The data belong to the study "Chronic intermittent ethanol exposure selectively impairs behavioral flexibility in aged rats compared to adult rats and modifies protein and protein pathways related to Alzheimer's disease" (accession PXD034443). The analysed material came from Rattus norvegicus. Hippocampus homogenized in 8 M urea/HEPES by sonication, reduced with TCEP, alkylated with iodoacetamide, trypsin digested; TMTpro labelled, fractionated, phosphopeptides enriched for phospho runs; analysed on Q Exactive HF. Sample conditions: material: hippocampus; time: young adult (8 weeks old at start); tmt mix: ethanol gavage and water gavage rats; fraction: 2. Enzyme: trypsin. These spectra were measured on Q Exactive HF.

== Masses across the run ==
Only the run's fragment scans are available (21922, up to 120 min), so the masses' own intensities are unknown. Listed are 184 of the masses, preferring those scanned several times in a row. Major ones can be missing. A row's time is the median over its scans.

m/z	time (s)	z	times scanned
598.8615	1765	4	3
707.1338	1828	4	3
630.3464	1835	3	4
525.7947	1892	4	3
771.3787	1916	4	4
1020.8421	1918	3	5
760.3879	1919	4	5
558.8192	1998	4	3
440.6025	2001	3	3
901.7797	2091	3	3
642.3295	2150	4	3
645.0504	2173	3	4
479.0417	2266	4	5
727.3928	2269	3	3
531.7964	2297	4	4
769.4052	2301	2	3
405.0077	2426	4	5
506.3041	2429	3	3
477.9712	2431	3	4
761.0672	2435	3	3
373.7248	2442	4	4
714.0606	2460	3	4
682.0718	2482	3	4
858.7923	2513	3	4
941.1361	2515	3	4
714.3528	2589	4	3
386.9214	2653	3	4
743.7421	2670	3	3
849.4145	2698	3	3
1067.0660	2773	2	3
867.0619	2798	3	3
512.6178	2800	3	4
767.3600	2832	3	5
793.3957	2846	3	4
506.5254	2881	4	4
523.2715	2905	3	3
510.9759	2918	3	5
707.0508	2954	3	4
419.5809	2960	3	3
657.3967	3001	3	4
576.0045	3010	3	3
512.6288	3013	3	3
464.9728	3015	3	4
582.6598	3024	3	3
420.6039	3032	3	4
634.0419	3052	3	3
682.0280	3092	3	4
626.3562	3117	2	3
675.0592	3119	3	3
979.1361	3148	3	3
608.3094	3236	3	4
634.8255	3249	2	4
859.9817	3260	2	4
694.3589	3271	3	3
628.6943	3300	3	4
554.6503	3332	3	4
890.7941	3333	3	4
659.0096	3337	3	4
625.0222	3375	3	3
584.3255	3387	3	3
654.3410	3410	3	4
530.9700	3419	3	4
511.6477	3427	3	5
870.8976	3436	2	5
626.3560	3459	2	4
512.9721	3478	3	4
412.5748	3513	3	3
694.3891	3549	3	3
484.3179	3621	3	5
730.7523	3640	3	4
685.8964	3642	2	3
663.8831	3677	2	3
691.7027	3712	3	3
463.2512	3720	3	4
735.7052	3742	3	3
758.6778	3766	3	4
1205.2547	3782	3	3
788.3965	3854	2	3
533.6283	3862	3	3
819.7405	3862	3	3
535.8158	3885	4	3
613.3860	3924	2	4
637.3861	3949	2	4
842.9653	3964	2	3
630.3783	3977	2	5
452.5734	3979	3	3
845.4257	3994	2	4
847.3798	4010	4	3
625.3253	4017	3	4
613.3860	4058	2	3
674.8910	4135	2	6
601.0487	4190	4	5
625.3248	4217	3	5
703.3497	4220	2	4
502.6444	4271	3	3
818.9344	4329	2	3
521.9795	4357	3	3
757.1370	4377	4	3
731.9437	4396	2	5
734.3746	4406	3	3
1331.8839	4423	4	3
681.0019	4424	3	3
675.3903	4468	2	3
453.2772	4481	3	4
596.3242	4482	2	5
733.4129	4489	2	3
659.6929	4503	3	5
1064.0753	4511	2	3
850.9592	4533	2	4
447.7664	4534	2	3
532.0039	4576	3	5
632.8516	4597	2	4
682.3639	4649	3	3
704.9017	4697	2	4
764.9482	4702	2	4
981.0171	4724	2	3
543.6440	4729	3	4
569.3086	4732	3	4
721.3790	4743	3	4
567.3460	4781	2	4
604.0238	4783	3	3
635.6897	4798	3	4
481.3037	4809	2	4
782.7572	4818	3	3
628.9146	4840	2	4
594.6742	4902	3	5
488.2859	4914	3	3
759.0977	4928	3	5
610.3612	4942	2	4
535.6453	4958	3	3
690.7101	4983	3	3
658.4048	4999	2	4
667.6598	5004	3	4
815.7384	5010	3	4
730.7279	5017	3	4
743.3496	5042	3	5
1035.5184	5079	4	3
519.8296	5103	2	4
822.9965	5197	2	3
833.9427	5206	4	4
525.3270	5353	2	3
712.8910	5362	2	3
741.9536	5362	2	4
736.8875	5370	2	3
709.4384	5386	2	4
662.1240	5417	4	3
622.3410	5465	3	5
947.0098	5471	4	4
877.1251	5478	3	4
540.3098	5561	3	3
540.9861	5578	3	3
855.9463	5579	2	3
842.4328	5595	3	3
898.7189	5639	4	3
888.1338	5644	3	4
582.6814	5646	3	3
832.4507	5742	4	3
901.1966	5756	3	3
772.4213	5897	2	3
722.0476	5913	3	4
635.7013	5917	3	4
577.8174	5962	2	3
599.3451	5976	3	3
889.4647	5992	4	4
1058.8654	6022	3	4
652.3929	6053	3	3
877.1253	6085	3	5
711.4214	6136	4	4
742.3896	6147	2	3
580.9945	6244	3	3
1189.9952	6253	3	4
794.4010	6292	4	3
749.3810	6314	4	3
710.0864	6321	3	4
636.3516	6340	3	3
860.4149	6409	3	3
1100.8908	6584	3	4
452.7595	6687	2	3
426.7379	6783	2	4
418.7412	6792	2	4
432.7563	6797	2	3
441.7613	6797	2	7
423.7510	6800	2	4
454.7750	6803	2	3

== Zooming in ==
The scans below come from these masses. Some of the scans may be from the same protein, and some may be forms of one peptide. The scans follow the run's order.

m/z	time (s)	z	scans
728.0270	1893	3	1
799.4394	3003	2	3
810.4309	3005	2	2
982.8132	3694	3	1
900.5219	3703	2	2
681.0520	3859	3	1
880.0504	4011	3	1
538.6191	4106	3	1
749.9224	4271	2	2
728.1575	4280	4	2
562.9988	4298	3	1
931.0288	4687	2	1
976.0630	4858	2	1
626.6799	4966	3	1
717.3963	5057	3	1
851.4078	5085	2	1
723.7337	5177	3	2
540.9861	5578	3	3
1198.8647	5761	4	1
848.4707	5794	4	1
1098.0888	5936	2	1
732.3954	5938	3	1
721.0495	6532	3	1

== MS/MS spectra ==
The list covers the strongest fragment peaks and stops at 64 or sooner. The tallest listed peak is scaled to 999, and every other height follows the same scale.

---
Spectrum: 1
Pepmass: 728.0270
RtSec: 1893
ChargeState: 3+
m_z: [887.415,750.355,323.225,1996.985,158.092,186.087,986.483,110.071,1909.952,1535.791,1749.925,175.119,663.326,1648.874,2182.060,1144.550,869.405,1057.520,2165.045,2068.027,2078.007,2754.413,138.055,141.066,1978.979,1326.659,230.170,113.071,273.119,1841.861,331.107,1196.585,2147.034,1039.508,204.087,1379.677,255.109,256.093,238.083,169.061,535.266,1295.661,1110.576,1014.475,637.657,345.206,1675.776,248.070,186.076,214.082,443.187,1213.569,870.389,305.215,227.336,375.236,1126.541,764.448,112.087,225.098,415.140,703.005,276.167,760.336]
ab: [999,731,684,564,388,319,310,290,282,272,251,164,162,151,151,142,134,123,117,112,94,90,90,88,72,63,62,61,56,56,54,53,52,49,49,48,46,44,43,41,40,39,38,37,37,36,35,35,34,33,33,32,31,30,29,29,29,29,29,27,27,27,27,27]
Fragment ions:
y1 +R: 175.119
y2 +T: 276.167
y3 +V: 375.236
y4 +C[+57.0215]: 535.266
y5 +Q: 663.326
y6 +S: 750.355
y7 +H: 887.415
y8 +V: 986.483
y9 +A: 1057.520
y10 +S: 1144.550
b9: 1196.585
b10 +V: 1295.661
y1-NH3: 158.092
y7-H2O: 869.405
y7-NH3: 870.389
y9-H2O: 1039.508
y10-H2O: 1126.541
y11-H2O: 1213.569
y12-H2O: 1326.659
p: 2182.060
internal HS: 225.098
internal SC[+57.0215]: 248.070
imm(H): 110.071
imm(R-NH3): 112.087
whole tag: 305.215
Suggested sequence: [+304.2071]-NASC[+57.0215]TLSSAVHSQC[+57.0215]VTR (prob. 0.99)
Source protein: Methylosome protein WDR77 (Wdr77, Q4QR85)

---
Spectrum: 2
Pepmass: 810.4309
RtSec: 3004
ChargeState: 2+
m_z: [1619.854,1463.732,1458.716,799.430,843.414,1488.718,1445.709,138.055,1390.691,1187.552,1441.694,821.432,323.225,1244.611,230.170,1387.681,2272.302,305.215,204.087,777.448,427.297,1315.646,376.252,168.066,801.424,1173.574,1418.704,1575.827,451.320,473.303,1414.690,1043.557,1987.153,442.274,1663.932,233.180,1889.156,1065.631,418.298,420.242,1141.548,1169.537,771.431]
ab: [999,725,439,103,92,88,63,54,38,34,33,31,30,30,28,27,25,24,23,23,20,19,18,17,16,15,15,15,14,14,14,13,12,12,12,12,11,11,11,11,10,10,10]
Fragment ions:
y1 +K[+304.2071]: 451.320
y3 +YY: 777.448
y7: 1173.574
y8 +A: 1244.611
b1 +[+304.2071]-A: 376.252
b6: 843.414
b8 +YY: 1169.537
a8: 1141.548
p-H2O^2+: 801.424
p: 1619.854
whole tag: 305.215
Suggested sequence: [+304.2071]-AAASTDYYK[+304.2071] and a sodium ion in place of a proton (+21.982 Da), position not fixed by the fragments (prob. 0.40); or another sequence or form (prob. 0.60)
Source protein: Pyruvate dehydrogenase E1 component subunit alpha, somatic form, mitochondrial (Pdha1, P26284), if the peptide is right

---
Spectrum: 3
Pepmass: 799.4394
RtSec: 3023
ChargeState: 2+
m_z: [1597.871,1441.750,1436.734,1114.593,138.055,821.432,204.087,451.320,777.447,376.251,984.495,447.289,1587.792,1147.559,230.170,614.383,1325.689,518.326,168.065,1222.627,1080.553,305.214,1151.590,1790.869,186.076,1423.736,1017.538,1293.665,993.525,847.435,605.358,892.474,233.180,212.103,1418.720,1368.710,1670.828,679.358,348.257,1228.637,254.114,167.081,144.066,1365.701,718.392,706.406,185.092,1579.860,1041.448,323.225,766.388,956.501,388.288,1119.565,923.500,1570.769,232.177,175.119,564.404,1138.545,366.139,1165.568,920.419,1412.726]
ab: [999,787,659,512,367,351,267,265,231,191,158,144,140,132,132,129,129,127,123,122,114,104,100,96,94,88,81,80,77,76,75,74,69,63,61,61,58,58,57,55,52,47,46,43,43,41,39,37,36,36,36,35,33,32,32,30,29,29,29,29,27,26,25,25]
Fragment ions:
y1 +K[+304.2071]: 451.320
y2 +Y: 614.383
y3 +Y: 777.447
y4 +D: 892.474
y5 +T: 993.525
y6 +S: 1080.553
y7 +A: 1151.590
y8 +A: 1222.627
b1 +[+304.2071]-A: 376.251
b2 +A: 447.289
b3 +A: 518.326
b4 +S: 605.358
b5 +T: 706.406
b6 +D: 821.432
b7 +Y: 984.495
b8 +Y: 1147.559
a1: 348.257
a7: 956.501
a8: 1119.565
p: 1597.871
whole tag: 305.214
Suggested sequence: [+304.2071]-AAASTDYYK[+304.2071] (prob. 0.99)
Source protein: Pyruvate dehydrogenase E1 component subunit alpha, somatic form, mitochondrial (Pdha1, P26284)

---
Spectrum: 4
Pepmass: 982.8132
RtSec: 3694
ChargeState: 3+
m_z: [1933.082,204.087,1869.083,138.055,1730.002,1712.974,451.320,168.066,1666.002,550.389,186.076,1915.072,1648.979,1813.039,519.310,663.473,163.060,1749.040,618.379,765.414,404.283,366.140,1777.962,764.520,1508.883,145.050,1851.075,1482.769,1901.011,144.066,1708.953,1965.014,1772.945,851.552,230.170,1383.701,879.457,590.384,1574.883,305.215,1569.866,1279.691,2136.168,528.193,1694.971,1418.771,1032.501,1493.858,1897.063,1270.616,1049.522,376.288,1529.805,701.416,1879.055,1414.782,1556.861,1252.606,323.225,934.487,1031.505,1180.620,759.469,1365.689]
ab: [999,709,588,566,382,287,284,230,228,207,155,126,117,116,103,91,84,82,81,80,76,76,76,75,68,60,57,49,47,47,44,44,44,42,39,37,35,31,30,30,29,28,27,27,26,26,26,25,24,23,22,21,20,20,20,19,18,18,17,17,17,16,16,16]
Fragment ions:
y1 +K[+304.2071]: 451.320
y2 +V: 550.389
y3 +L: 663.473
y4 +T: 764.520
y5 +S: 851.552
b1 +[+304.2071]-V: 404.283
b2 +D: 519.310
b3 +V: 618.379
b4 +M[+15.9949]: 765.414
b5 +N: 879.457
b8 +STL: 1180.620
b9 +V: 1279.691
b4-CH4SO: 701.416
b7-H2O: 1049.522
a1: 376.288
a3: 590.384
HexNAc fragment oxonium: 138.055
HexNAc fragment oxonium: 144.066
HexNAc-2H2O oxonium: 168.066
HexNAc-H2O oxonium: 186.076
HexNAc oxonium: 204.087
HexHexNAc oxonium: 366.140
Hex2HexNAc oxonium: 528.193
Y0: 1730.002
Y1: 1933.082
Y2: 2136.168
whole tag: 305.215
Suggested sequence: [+304.2071]-VDVM[+15.9949]N[+1216.4229]STLVK[+304.2071] (prob. 0.90)
Source protein: Neural cell adhesion molecule L1-like protein (Chl1, A0A8I6A9A6)

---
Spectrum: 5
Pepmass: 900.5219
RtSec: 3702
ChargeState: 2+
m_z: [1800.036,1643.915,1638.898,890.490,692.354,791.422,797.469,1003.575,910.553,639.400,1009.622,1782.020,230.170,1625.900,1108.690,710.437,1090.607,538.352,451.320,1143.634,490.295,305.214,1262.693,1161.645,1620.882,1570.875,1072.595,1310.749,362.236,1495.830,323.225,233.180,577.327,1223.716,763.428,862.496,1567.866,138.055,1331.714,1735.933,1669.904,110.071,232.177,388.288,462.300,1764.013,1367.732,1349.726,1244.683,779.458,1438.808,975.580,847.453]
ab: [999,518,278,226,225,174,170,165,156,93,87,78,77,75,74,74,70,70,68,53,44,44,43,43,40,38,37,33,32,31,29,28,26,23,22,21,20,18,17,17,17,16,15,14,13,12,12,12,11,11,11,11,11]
Fragment ions:
y1 +K[+304.2071]: 451.320
y2 +S: 538.352
y3 +T: 639.400
y4 +A: 710.437
y5 +S: 797.469
y6 +L: 910.553
y7 +V: 1009.622
y8 +V: 1108.690
y9 +D: 1223.716
y10 +S: 1310.749
y11 +Q: 1438.808
b1 +[+304.2071]-G: 362.236
b2 +Q: 490.295
b3 +S: 577.327
b4 +D: 692.354
b5 +V: 791.422
b6 +V: 890.490
b7 +L: 1003.575
b8 +S: 1090.607
b9 +A: 1161.645
b10 +T: 1262.693
b11 +S: 1349.726
y5-H2O: 779.458
b8-H2O: 1072.595
b9-H2O: 1143.634
b10-H2O: 1244.683
b11-H2O: 1331.714
a2: 462.300
a5: 763.428
a6: 862.496
a7: 975.580
p: 1800.036
whole tag: 305.214
Suggested sequence: [+304.2071]-GQSDVVLSATSK[+304.2071] (prob. 0.99)
Source protein: Aftiphilin (Aftph, A0A8I5ZX25)

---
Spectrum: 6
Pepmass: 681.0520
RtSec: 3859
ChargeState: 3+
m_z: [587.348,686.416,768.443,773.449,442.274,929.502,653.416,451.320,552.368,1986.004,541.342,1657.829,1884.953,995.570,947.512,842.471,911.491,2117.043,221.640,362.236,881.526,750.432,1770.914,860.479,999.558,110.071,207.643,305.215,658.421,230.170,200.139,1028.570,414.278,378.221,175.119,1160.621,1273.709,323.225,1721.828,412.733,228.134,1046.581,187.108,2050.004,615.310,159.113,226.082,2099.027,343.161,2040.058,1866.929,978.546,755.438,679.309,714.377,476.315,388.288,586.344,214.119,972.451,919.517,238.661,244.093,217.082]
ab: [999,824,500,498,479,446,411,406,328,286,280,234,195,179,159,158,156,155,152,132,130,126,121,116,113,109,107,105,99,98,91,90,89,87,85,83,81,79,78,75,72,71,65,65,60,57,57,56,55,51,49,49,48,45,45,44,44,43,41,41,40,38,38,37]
Fragment ions:
y1 +K[+304.2071]: 451.320
y2 +T: 552.368
y3 +T: 653.416
y4 +D: 768.443
y5 +L: 881.526
y6 +N: 995.570
b1 +[+304.2071]-G: 362.236
b3 +PQ: 587.348
b4 +V: 686.416
b5 +S: 773.449
b6 +S: 860.479
b7 +S: 947.512
b8 +V: 1046.581
b9 +N: 1160.621
b10 +L: 1273.709
y4-H2O: 750.432
y6-NH3: 978.546
b5-H2O: 755.438
b6-H2O: 842.471
b7-H2O: 929.502
b8-H2O: 1028.570
a4: 658.421
a7: 919.517
internal VS-CO: 159.113
internal VS: 187.108
internal QV-CO: 200.139
internal VN: 214.119
internal DT: 217.082
internal QV: 228.134
internal NLD: 343.161
whole tag: 305.215
Suggested sequence: [+304.2071]-GPQVSSSVNLDTTK[+304.2071] (prob. 0.99)
Source protein: AHNAK nucleoprotein (Ahnak, A0ABK0LFP9)

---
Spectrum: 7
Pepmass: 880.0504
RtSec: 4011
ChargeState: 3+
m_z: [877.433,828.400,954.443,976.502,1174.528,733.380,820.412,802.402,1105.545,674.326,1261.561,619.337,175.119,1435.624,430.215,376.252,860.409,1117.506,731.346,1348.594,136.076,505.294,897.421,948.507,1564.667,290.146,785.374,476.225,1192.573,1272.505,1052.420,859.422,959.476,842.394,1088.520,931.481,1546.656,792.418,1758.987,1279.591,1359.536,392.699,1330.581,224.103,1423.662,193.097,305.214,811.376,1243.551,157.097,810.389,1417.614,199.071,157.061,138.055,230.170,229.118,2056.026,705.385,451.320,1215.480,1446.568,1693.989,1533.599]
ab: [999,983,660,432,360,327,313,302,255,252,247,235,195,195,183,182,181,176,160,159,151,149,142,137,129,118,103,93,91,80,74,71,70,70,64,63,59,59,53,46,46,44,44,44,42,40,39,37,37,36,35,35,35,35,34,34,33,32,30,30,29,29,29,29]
Fragment ions:
y1 +R: 175.119
y2 +D: 290.146
y3 +W: 476.225
y5 +PT: 674.326
y6 +G: 731.346
y7 +P: 828.400
y9 +GS[+79.9663]: 1052.420
y10 +Y: 1215.480
y11 +G: 1272.505
y12 +S: 1359.536
y13 +S: 1446.568
y14 +S: 1533.599
b1 +[+304.2071]-A: 376.252
b2 +E: 505.294
b3 +N: 619.337
b4 +N: 733.380
b5 +S: 820.412
b6 +G: 877.433
b7 +V: 976.502
b8 +E: 1105.545
b9 +S: 1192.573
b12 +SSG: 1423.662
y7-H2O: 810.389
y7-NH3: 811.376
y8-H3PO4: 897.421
y9-H3PO4: 954.443
y10-H3PO4: 1117.506
y11-H3PO4: 1174.528
y12-H3PO4: 1261.561
y13-H3PO4: 1348.594
y14-H3PO4: 1435.624
y15-H3PO4: 1564.667
b5-H2O: 802.402
b6-H2O: 859.422
b6-NH3: 860.409
b7-NH3: 959.476
b8-NH3: 1088.520
a4: 705.385
a5: 792.418
a7: 948.507
internal GV: 157.097
internal VE: 229.118
imm(Y): 136.076
whole tag: 305.214
Suggested sequence: [+304.2071]-AENNSGVESSSGYGS[+79.9663]PGPTWDR (prob. 0.99)
Source protein: ATP-dependent RNA helicase A (Dhx9, A0A8I6ABZ7)

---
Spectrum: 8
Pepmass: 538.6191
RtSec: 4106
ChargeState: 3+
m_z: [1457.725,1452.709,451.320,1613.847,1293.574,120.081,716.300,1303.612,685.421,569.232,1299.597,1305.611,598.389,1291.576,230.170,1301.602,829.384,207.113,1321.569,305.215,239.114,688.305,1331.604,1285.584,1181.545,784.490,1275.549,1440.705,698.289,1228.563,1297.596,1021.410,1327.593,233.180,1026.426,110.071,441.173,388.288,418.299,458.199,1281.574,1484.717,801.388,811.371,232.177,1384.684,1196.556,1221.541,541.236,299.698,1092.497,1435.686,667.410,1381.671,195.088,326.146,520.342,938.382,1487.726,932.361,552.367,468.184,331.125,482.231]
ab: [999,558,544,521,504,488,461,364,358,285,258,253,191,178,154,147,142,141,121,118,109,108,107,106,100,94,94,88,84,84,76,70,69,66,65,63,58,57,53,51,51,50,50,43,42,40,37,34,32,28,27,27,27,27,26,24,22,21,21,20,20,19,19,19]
Fragment ions:
y1 +K[+304.2071]: 451.320
y2 +F: 598.389
y2^2+: 299.698
y3 +S: 685.421
y7: 1196.556
b1 +[+304.2071]-I: 418.299
y3-H2O: 667.410
p: 1613.847
imm(F): 120.081
whole tag: 305.215
Suggested sequence: [+304.2071]-IS[+79.9663]ESQSFK[+304.2071] (prob. 0.20); or [+304.2071]-ISES[+79.9663]QSFK[+304.2071] (prob. 0.20); or another sequence or form (prob. 0.60)
The site of the modification is ambiguous.
Source protein: C2 calcium dependent domain containing 6 (C2cd6, A0A8I6G3E6), if the peptide is right

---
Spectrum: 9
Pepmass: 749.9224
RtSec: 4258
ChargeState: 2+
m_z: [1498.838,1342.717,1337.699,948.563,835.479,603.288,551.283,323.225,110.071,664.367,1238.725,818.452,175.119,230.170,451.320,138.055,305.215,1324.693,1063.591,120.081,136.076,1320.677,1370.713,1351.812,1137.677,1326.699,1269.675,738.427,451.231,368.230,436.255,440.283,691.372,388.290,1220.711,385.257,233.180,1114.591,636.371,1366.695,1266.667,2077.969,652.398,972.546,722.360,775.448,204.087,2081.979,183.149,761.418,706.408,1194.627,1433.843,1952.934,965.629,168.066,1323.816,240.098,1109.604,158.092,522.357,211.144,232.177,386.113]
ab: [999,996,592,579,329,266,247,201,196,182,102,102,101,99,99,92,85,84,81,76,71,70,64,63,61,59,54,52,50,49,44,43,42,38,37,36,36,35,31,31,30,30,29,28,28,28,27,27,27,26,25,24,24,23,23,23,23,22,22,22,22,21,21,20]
Fragment ions:
y1 +R: 175.119
y3 +PL: 385.257
y7: 738.427
y8 +P: 835.479
y9 +L: 948.563
y10 +D: 1063.591
b1 +[+304.2071]-M: 436.255
b2 +D: 551.283
b3 +L: 664.367
b4 +P: 761.418
b8: 1114.591
y1-NH3: 158.092
y3-NH3: 368.230
y8-NH3: 818.452
b9-NH3: 1194.627
a3: 636.371
p: 1498.838
internal PPAGQ: 451.231
whole tag: 305.215
Suggested sequence: [+304.2071]-MDLPPAGQPLR (prob. 0.99)
Source protein: Capping protein regulator and myosin 1 linker 2 (Carmil2, A0A8I6AF10)

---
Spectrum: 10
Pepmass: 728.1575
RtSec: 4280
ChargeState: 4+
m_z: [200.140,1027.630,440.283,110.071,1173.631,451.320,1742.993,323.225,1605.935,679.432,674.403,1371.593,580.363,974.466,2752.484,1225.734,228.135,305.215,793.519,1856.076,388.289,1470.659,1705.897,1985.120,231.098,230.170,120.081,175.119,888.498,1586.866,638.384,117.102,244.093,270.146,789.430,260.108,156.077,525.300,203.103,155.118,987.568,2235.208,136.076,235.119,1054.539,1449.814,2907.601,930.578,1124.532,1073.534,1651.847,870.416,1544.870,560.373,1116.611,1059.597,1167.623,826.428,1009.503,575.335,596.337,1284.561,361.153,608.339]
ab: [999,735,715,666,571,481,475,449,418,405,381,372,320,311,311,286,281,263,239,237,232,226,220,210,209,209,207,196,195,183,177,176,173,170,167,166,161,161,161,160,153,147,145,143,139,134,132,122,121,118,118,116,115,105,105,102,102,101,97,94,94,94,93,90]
Fragment ions:
y1 +R: 175.119
y5: 575.335
y6 +V: 674.403
y7 +D: 789.430
y8 +V: 888.498
y9 +V: 987.568
y10 +E: 1116.611
y11 +G: 1173.631
y12 +K[+304.2071]: 1605.935
y13 +H: 1742.993
y14 +L: 1856.076
y15 +E: 1985.120
b4: 826.428
b6 +VE: 1054.539
b7 +L: 1167.623
imm(H): 110.071
imm(Y): 136.076
whole tag: 305.215
Suggested sequence: [+304.2071]-TEQYVELHK[+304.2071]GEVVDVMVIGR (prob. 0.99)
Source protein: Gephyrin (Gphn, Q03555)

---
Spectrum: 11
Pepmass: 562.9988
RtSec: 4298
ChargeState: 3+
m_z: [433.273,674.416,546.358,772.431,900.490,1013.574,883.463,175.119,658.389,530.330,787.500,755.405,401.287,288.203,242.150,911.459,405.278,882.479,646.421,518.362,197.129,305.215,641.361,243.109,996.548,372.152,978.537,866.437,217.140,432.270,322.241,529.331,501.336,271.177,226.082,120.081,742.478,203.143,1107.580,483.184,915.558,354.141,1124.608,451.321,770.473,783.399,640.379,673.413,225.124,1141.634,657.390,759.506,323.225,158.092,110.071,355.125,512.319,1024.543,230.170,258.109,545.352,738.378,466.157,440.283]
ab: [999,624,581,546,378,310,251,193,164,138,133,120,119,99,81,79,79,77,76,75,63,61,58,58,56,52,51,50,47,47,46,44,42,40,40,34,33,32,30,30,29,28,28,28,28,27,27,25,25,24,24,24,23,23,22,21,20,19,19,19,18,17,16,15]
Fragment ions:
y1 +R: 175.119
y2 +L: 288.203
y3 +I: 401.287
y4 +E: 530.330
y5 +Q: 658.389
y6 +N: 772.431
y7 +Q: 900.490
y8 +L: 1013.574
y9 +Q: 1141.634
b1 +[+304.2071]-Q: 433.273
b2 +L: 546.358
b3 +Q: 674.416
b4 +L: 787.500
b5 +Q: 915.558
y1-NH3: 158.092
y2-NH3: 271.177
y4-H2O: 512.319
y5-H2O: 640.379
y5-NH3: 641.361
y6-NH3: 755.405
y7-H2O: 882.479
y7-NH3: 883.463
y8-NH3: 996.548
y9-NH3: 1124.608
b2-NH3: 529.331
b3-NH3: 657.390
b4-NH3: 770.473
a1: 405.278
a2: 518.362
a3: 646.421
a4: 759.506
internal LQ: 242.150
internal QN: 243.109
internal QE: 258.109
internal NQE-H2O: 354.141
internal NQE: 372.152
whole tag: 305.215
Suggested sequence: [+304.2071]-QLQLQNQEILR (prob. 0.99)
Source protein: Enhancer trap locus 4 (Etl4, A0A8I6GEH8)

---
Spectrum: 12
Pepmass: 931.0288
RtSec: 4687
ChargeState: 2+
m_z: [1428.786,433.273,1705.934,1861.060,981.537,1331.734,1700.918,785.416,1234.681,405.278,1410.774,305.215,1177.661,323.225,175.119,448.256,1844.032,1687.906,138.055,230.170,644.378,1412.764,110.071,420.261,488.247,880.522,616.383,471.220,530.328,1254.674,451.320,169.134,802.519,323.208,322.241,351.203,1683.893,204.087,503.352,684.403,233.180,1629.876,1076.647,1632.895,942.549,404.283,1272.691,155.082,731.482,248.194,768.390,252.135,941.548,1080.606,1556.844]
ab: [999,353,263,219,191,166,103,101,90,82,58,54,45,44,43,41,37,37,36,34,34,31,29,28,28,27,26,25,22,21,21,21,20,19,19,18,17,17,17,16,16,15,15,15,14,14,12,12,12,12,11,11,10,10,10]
Fragment ions:
y1 +R: 175.119
y4 +PSE: 488.247
y7 +PSL: 785.416
y9 +PV: 981.537
y10 +V: 1080.606
y11 +P: 1177.661
y12 +G: 1234.681
y13 +P: 1331.734
y14 +P: 1428.786
b1 +[+304.2071]-Q: 433.273
b2 +P: 530.328
b4 +PG: 684.403
b6 +PV: 880.522
b8 +PV: 1076.647
y4-NH3: 471.220
y7-NH3: 768.390
y14-H2O: 1410.774
a1: 405.278
p: 1861.060
internal PG: 155.082
internal PPG: 252.135
internal PGPV: 351.203
internal PPGPV: 448.256
whole tag: 305.215
Suggested sequence: [+304.2071]-QPPGPVPVPSLPSER (prob. 0.99)
Source protein: ARF GTPase-activating protein GIT1 (Git1, Q9Z272)

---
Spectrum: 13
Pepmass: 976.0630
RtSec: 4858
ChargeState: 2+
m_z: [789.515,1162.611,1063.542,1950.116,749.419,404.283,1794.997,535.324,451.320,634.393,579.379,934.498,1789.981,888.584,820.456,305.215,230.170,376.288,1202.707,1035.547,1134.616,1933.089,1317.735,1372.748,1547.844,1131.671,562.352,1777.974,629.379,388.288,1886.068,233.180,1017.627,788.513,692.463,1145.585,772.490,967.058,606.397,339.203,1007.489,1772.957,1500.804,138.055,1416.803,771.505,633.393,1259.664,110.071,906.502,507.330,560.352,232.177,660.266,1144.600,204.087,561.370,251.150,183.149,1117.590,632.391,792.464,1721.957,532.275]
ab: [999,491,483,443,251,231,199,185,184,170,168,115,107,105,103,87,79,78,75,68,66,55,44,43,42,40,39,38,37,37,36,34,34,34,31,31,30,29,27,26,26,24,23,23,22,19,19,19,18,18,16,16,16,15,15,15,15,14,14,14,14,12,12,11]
Fragment ions:
y1 +K[+304.2071]: 451.320
y2 +Q: 579.379
y3 +I: 692.463
y4 +P: 789.515
y5 +V: 888.584
y6 +E: 1017.627
y7 +N: 1131.671
y8 +A: 1202.707
y9 +D: 1317.735
y10 +V: 1416.803
y11 +M: 1547.844
b1 +[+304.2071]-V: 404.283
b2 +M: 535.324
b3 +V: 634.393
b4 +D: 749.419
b5 +A: 820.456
b6 +N: 934.498
b7 +E: 1063.542
b8 +V: 1162.611
b9 +P: 1259.664
b10 +I: 1372.748
b11 +Q: 1500.804
y2-H2O: 561.370
y2-NH3: 562.352
y4-H2O: 771.505
y4-NH3: 772.490
b8-H2O: 1144.600
b8-NH3: 1145.585
a1: 376.288
a2: 507.330
a3: 606.397
a5: 792.464
a6: 906.502
a7: 1035.547
a8: 1134.616
p-H2O^2+: 967.058
internal PIQ: 339.203
whole tag: 305.215
Suggested sequence: [+304.2071]-VMVDANEVPIQK[+304.2071] (prob. 0.99)
Source protein: Glycine amidinotransferase, mitochondrial (Gatm, P50442)

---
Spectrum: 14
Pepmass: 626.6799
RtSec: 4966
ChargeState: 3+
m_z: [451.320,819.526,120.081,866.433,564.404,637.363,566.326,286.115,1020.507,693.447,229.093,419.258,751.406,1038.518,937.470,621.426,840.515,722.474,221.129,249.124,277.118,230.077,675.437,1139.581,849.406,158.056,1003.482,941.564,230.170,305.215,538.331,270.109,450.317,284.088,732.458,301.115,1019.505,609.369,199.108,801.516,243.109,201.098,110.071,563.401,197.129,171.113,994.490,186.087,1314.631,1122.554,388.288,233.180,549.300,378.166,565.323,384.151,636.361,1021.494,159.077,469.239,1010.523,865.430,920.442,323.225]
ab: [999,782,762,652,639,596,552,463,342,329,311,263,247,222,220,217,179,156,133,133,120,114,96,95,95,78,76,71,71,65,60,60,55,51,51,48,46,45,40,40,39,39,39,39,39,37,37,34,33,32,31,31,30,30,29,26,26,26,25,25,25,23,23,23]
Fragment ions:
y1 +K[+304.2071]: 451.320
y2 +I: 564.404
y3 +E: 693.447
y4 +F: 840.515
y5 +T: 941.564
b1 +[+304.2071]-N: 419.258
b2 +F: 566.326
b3 +A: 637.363
b4 +N: 751.406
b5 +D: 866.433
b6 +A: 937.470
b7 +T: 1038.518
b9 +FE: 1314.631
y3-H2O: 675.437
b2-NH3: 549.300
b5-NH3: 849.406
b6-NH3: 920.442
b7-H2O: 1020.507
b7-NH3: 1021.494
a2: 538.331
a3: 609.369
a7: 1010.523
internal AN: 186.087
internal TF-CO: 221.129
internal ND: 230.077
internal TF: 249.124
internal FE: 277.118
internal AND: 301.115
internal TFE: 378.166
imm(F): 120.081
whole tag: 305.215
Suggested sequence: [+304.2071]-NFANDATFEIK[+304.2071] (prob. 0.99)
Source protein: Pyruvate dehydrogenase E1 component subunit alpha, somatic form, mitochondrial (Pdha1, P26284)

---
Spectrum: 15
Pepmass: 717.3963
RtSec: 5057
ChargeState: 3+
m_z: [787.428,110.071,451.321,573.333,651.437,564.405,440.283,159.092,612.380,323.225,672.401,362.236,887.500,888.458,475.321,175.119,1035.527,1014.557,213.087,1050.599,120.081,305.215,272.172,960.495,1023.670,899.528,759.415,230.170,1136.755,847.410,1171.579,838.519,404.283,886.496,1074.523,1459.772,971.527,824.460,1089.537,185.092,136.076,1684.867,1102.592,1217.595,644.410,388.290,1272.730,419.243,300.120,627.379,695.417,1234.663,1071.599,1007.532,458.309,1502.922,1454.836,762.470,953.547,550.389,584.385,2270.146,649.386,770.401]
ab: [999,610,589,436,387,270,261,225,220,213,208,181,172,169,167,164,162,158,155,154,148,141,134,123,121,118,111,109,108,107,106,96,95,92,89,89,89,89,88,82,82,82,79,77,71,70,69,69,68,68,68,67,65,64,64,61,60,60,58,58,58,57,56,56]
Fragment ions:
y1 +K[+304.2071]: 451.321
y2 +L: 564.405
y3 +S: 651.437
b1 +[+304.2071]-G: 362.236
b3 +PN: 573.333
b4 +V: 672.401
b5 +D: 787.428
b6 +V: 886.496
b7 +Q: 1014.557
b5-NH3: 770.401
a4: 644.410
internal SPD: 300.120
imm(W): 159.092
whole tag: 305.215
Suggested sequence: [+304.2071]-GPNVDVQSPDWSLK[+304.2071] (prob. 0.99)
Source protein: AHNAK nucleoprotein (Ahnak, A0ABK0LFP9)

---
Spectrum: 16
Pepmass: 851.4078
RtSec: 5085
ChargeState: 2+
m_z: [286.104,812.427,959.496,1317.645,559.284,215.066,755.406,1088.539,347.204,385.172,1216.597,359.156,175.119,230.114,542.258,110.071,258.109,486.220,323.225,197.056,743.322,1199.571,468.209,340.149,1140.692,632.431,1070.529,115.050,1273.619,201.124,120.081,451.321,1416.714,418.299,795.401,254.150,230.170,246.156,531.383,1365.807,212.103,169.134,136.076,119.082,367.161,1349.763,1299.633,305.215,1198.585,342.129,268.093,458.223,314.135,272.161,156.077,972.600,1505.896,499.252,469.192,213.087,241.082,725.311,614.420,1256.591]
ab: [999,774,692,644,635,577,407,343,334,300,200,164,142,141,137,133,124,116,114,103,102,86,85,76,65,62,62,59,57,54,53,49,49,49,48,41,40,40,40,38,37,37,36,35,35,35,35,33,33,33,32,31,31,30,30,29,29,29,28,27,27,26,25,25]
Fragment ions: none made
Suggested sequence: no confident match

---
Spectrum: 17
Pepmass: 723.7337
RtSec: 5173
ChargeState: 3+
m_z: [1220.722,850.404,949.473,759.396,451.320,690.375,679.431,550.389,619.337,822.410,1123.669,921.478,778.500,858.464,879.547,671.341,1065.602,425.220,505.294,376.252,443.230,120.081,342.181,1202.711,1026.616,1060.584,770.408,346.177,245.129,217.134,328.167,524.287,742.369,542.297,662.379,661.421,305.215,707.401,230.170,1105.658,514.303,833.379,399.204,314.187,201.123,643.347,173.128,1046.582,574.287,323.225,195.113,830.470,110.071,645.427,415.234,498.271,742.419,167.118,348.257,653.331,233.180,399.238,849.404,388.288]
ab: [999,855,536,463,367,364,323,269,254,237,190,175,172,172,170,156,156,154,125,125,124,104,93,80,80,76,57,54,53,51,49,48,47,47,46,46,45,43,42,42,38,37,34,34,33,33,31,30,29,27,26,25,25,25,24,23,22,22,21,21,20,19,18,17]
Fragment ions:
y1 +K[+304.2071]: 451.320
y2 +V: 550.389
y3 +E: 679.431
y4 +V: 778.500
y5 +T: 879.547
y6 +F: 1026.616
y7 +P: 1123.669
y8 +P: 1220.722
b1 +[+304.2071]-A: 376.252
b2 +E: 505.294
b3 +N: 619.337
b4 +A: 690.375
b5 +C[+57.0215]: 850.404
b6 +V: 949.473
y3-H2O: 661.421
y7-H2O: 1105.658
y8-H2O: 1202.711
b5-NH3: 833.379
a1: 348.257
a4: 662.379
a5: 822.410
a6: 921.478
internal PP-CO: 167.118
internal TV-CO: 173.128
internal PP: 195.113
internal TV: 201.123
internal PF-CO: 217.134
internal PF: 245.129
internal PFT-H2O: 328.167
internal PPF: 342.181
internal PFT: 346.177
internal PPFT: 443.230
internal PPFTV: 542.297
internal PFTVE: 574.287
internal PPFTVE: 671.341
imm(F): 120.081
whole tag: 305.215
Suggested sequence: [+304.2071]-AENAC[+57.0215]VPPFTVEVK[+304.2071] (prob. 0.99)
Source protein: Glycine amidinotransferase, mitochondrial (Gatm, P50442)

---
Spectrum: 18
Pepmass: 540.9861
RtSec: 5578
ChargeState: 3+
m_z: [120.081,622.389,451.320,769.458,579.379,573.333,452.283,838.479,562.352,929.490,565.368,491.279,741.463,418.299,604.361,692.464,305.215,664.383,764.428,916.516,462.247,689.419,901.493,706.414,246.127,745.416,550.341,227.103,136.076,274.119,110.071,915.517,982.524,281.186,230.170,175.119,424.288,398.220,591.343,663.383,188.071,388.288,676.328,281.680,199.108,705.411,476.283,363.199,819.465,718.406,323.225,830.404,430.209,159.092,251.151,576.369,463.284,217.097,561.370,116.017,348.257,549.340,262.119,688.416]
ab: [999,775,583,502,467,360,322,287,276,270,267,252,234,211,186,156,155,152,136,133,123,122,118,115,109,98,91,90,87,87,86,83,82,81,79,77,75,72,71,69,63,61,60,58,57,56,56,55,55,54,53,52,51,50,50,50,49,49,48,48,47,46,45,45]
Fragment ions:
y1 +K[+304.2071]: 451.320
y2 +Q: 579.379
y3 +I: 692.464
b1 +[+304.2071]-F: 452.283
b2 +I: 565.368
b3 +G: 622.389
b4 +F: 769.458
b5 +C[+57.0215]: 929.490
y2-H2O: 561.370
y2-NH3: 562.352
y2-NH3^2+: 281.680
a1: 424.288
a4: 741.463
a5: 901.493
imm(F): 120.081
whole tag: 305.215
Suggested sequence: [+304.2071]-FIGFC[+57.0215]IQK[+304.2071] (prob. 0.99)
Source protein: UDP-N-acetylglucosamine pyrophosphorylase 1 (Uap1, D3ZF39)
Apparently also in the isolation window: [+304.2071]-GEITPELLGVMR, 3+, precursor 540.31. Ions: y1 175.119, y4 462.247, b2 491.279, b3 604.361, y6 688.416, b4 705.411

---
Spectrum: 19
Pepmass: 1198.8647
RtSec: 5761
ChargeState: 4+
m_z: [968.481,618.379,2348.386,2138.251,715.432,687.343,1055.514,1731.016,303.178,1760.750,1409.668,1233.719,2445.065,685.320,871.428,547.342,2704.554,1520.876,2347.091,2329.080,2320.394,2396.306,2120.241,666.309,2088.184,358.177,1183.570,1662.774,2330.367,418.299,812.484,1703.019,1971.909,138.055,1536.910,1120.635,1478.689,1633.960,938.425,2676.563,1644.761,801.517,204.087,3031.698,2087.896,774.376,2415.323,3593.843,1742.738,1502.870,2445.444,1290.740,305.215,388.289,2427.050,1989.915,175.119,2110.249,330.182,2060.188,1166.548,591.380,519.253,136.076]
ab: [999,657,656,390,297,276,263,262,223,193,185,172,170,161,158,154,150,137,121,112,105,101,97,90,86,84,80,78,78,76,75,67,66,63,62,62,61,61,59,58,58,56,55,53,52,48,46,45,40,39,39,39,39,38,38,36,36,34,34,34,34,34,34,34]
Fragment ions:
y1 +R: 175.119
y2 +Q: 303.178
y4 +TD: 519.253
y6 +PA: 687.343
y7 +S: 774.376
y8 +P: 871.428
y9 +P: 968.481
y10 +S: 1055.514
y11 +Q: 1183.570
y13 +PE: 1409.668
y16 +PSS[+79.9663]: 1760.750
y19 +PTE: 2087.896
y22 +PPY: 2445.065
b1 +[+304.2071]-L: 418.299
b2 +E: 547.342
b3 +A: 618.379
b4 +P: 715.432
b5 +P: 812.484
b8 +PPN: 1120.635
b9 +L: 1233.719
b10 +G: 1290.740
b16: 2138.251
b18 +PL: 2348.386
b19 +P: 2445.444
y11-NH3: 1166.548
y14-H3PO4: 1478.689
y16-H3PO4: 1662.774
y16-H2O: 1742.738
y19-H3PO4: 1989.915
y22-H3PO4: 2347.091
y22-H2O: 2427.050
b16-H2O: 2120.241
b18-H2O: 2330.367
a16: 2110.249
a18: 2320.394
internal PPY: 358.177
internal GTK[+304.2071]: 591.380
internal PPYPTE: 685.320
imm(Y): 136.076
whole tag: 305.215
Suggested sequence: [+304.2071]-LEAPPPPNLGSGLGTK[+304.2071]PLPPYPTEPSS[+79.9663]PEQSPPSPATDQR (prob. 0.95)
Source protein: Capping protein regulator and myosin 1 linker 2 (Carmil2, A0A8I6AF10)

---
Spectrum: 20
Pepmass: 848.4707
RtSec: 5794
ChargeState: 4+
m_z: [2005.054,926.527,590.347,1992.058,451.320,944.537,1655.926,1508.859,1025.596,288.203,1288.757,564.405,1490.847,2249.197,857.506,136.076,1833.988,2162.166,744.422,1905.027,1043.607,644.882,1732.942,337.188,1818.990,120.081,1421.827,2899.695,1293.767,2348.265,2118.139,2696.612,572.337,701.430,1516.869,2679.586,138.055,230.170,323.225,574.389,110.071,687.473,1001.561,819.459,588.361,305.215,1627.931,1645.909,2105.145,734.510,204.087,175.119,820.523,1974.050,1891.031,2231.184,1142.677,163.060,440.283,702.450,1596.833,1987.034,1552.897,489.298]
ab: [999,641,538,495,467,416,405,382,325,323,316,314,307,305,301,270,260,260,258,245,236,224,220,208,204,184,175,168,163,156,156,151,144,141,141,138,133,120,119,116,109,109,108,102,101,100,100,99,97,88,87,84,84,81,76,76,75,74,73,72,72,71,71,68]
Fragment ions:
y1 +R: 175.119
y2 +L: 288.203
y8: 1288.757
y8^2+: 644.882
y9^2+ +I: 701.430
y10 +D: 1516.869
y11 +E: 1645.909
y12 +S: 1732.942
y13 +T: 1833.988
y14 +A: 1905.027
y15 +S: 1992.058
y16 +I: 2105.145
y17 +G: 2162.166
y18 +S: 2249.197
y19 +V: 2348.265
b2 +[+304.2071]-PS: 489.298
b3 +T: 590.347
b5 +PG: 744.422
b6 +L: 857.506
b7 +S: 944.537
b8 +V: 1043.607
b9 +V: 1142.677
y15-H2O: 1974.050
y18-H2O: 2231.184
b3-H2O: 572.337
b7-H2O: 926.527
b8-H2O: 1025.596
internal PNK[+304.2071]IED: 1001.561
whole tag: 305.215
Suggested sequence: [+304.2071]-PSTPGLSVVSGISATSEDIPNK[+304.2071]IEDLR (prob. 0.99)
Source protein: GTPase activating protein and VPS9 domains 1 (Gapvd1, A0A8I5Y674)

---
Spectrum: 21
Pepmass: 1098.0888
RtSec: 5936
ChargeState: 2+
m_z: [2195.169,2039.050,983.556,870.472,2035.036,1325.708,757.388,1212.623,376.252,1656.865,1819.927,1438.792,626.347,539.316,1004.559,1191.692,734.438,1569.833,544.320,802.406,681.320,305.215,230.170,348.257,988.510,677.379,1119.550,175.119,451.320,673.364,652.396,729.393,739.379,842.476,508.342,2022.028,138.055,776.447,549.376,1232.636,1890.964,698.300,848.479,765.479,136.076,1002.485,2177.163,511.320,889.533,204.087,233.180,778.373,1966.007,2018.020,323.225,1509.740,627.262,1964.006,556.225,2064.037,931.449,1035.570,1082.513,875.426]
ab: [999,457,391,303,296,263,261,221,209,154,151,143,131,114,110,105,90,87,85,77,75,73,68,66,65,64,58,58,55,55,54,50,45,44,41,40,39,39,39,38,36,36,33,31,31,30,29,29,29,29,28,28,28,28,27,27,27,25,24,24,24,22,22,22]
Fragment ions:
y1 +R: 175.119
y6: 544.320
y7 +E: 673.364
y8 +E: 802.406
y9 +E: 931.449
y10 +A: 1002.485
y12 +LP: 1212.623
y13 +L: 1325.708
y14 +I: 1438.792
y15 +M: 1569.833
y16 +S: 1656.865
y17 +Y: 1819.927
b1 +[+304.2071]-A: 376.252
b2 +Y: 539.316
b3 +S: 626.347
b4 +M: 757.388
b5 +I: 870.472
b6 +L: 983.556
y11-NH3: 1082.513
b4-H2O: 739.379
a1: 348.257
a2: 511.320
a4: 729.393
a5: 842.476
p: 2195.169
internal PAEEE: 556.225
internal PAEEEA: 627.262
imm(Y): 136.076
whole tag: 305.215
Suggested sequence: [+304.2071]-AYSMILLPAEEEAAVGAR (prob. 0.99)
Source protein: Capping protein regulator and myosin 1 linker 2 (Carmil2, A0A8I6AF10)

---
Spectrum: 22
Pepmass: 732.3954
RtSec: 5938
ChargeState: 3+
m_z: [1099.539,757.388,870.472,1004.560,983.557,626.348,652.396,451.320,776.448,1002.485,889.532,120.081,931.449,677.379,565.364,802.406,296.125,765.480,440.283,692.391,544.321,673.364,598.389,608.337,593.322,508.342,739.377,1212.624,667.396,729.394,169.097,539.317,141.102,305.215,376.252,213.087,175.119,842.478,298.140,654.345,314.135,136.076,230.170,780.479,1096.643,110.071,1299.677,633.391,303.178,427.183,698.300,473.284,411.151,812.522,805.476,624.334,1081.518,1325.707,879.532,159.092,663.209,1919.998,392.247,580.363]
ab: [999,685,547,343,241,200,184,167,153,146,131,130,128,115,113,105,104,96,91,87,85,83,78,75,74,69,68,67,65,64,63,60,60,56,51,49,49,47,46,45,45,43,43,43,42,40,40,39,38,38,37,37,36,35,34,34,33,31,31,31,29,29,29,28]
Same neutral mass as scan 21, at another charge and at about the same time. The peaks in common include scan 21's y1, y6, y7, y8, y9, y10, y12 and y13.
Fragment ions:
y1 +R: 175.119
y3 +GA: 303.178
y5 +AV: 473.284
y6 +A: 544.321
y7 +E: 673.364
y8 +E: 802.406
y9 +E: 931.449
y10 +A: 1002.485
y11 +P: 1099.539
y12 +L: 1212.624
y13 +L: 1325.707
b1 +[+304.2071]-A: 376.252
b2 +Y: 539.317
b3 +S: 626.348
b4 +M: 757.388
b5 +I: 870.472
b6 +L: 983.557
b7 +L: 1096.643
b3-H2O: 608.337
b4-H2O: 739.377
a4: 729.394
a5: 842.478
internal PA-CO: 141.102
internal PA: 169.097
internal PAE: 298.140
internal PAEE: 427.183
imm(Y): 136.076
whole tag: 305.215
Suggested sequence: [+304.2071]-AYSMILLPAEEEAAVGAR (prob. 0.99)
Source protein: Capping protein regulator and myosin 1 linker 2 (Carmil2, A0A8I6AF10)

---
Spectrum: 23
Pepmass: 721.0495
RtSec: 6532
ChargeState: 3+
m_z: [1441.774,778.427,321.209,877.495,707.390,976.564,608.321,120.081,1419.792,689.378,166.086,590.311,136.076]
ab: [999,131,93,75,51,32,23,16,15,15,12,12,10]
Fragment ions:
y1 +F: 166.086
b3 +[+304.2071]-DST: 608.321
b4 +V: 707.390
b5 +A: 778.427
b6 +V: 877.495
b7 +V: 976.564
b3-H2O: 590.311
b4-H2O: 689.378
imm(F): 120.081
imm(Y): 136.076
Suggested sequence: [+304.2071]-DSTVAVVVYDITNLNSF (prob. 0.90)
Source protein: Ras-related protein Rab-6B (Rab6b, A0A0G2JT78)

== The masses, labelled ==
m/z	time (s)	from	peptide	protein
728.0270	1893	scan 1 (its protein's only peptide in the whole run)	[+304.2071]-NASC[+57.0215]TLSSAVHSQC[+57.0215]VTR	Wdr77 (rests on one peptide)
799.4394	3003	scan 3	[+304.2071]-AAASTDYYK[+304.2071]	Pdha1
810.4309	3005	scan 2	[+304.2071]-AAASTDYYK[+304.2071] with a sodium ion in place of a proton (+21.982 Da); the site is not settled (only a guess)	Pdha1, if the peptide is right
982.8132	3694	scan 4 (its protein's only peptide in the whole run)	[+304.2071]-VDVM[+15.9949]N[+1216.4229]STLVK[+304.2071]	Chl1 (rests on one peptide)
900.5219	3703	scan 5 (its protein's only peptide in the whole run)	[+304.2071]-GQSDVVLSATSK[+304.2071]	Aftph (rests on one peptide)
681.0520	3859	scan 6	[+304.2071]-GPQVSSSVNLDTTK[+304.2071]	Ahnak
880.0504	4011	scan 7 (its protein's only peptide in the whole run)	[+304.2071]-AENNSGVESSSGYGS[+79.9663]PGPTWDR	Dhx9 (rests on one peptide)
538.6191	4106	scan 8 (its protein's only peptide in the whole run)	[+304.2071]-IS[+79.9663]ESQSFK[+304.2071] (only a guess)	C2cd6, if the peptide is right (rests on one peptide)
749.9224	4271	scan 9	[+304.2071]-MDLPPAGQPLR	Carmil2
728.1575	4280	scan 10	[+304.2071]-TEQYVELHK[+304.2071]GEVVDVMVIGR	Gphn
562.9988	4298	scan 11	[+304.2071]-QLQLQNQEILR	Etl4
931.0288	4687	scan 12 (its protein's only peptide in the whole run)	[+304.2071]-QPPGPVPVPSLPSER	Git1 (rests on one peptide)
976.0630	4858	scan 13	[+304.2071]-VMVDANEVPIQK[+304.2071]	Gatm
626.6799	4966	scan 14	[+304.2071]-NFANDATFEIK[+304.2071]	Pdha1
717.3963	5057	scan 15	[+304.2071]-GPNVDVQSPDWSLK[+304.2071]	Ahnak
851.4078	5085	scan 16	unlabelled	-
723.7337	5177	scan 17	[+304.2071]-AENAC[+57.0215]VPPFTVEVK[+304.2071]	Gatm
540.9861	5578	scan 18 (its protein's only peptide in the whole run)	[+304.2071]-FIGFC[+57.0215]IQK[+304.2071]	Uap1 (rests on one peptide)
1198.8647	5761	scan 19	[+304.2071]-LEAPPPPNLGSGLGTK[+304.2071]PLPPYPTEPSS[+79.9663]PEQSPPSPATDQR	Carmil2
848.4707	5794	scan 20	[+304.2071]-PSTPGLSVVSGISATSEDIPNK[+304.2071]IEDLR	Gapvd1
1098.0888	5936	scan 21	[+304.2071]-AYSMILLPAEEEAAVGAR	Carmil2
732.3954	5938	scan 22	[+304.2071]-AYSMILLPAEEEAAVGAR	Carmil2
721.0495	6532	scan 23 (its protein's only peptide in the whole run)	[+304.2071]-DSTVAVVVYDITNLNSF	Rab6b (rests on one peptide)

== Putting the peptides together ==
- Scans 3 and 14: 2 peptides of Pyruvate dehydrogenase E1 component subunit alpha, somatic form, mitochondrial (Pdha1, P26284). These scans cover residues 29-39 and 236-244 of its 390 residues. Scan 2 may belong here too.
- Scans 6 and 15: 2 peptides of AHNAK nucleoprotein (Ahnak, A0ABK0LFP9). These scans cover residues 1135-1148 and 5394-5407 of its 5678 residues.
- Scans 9, 19, 21 and 22: 3 peptides of Capping protein regulator and myosin 1 linker 2 (Carmil2, A0A8I6AF10). These scans cover residues 967-977, 1134-1151 and 1350-1389 of its 1395 residues.
- Scans 13 and 17: 2 peptides of Glycine amidinotransferase, mitochondrial (Gatm, P50442). These scans cover residues 83-96 and 370-381 of its 423 residues.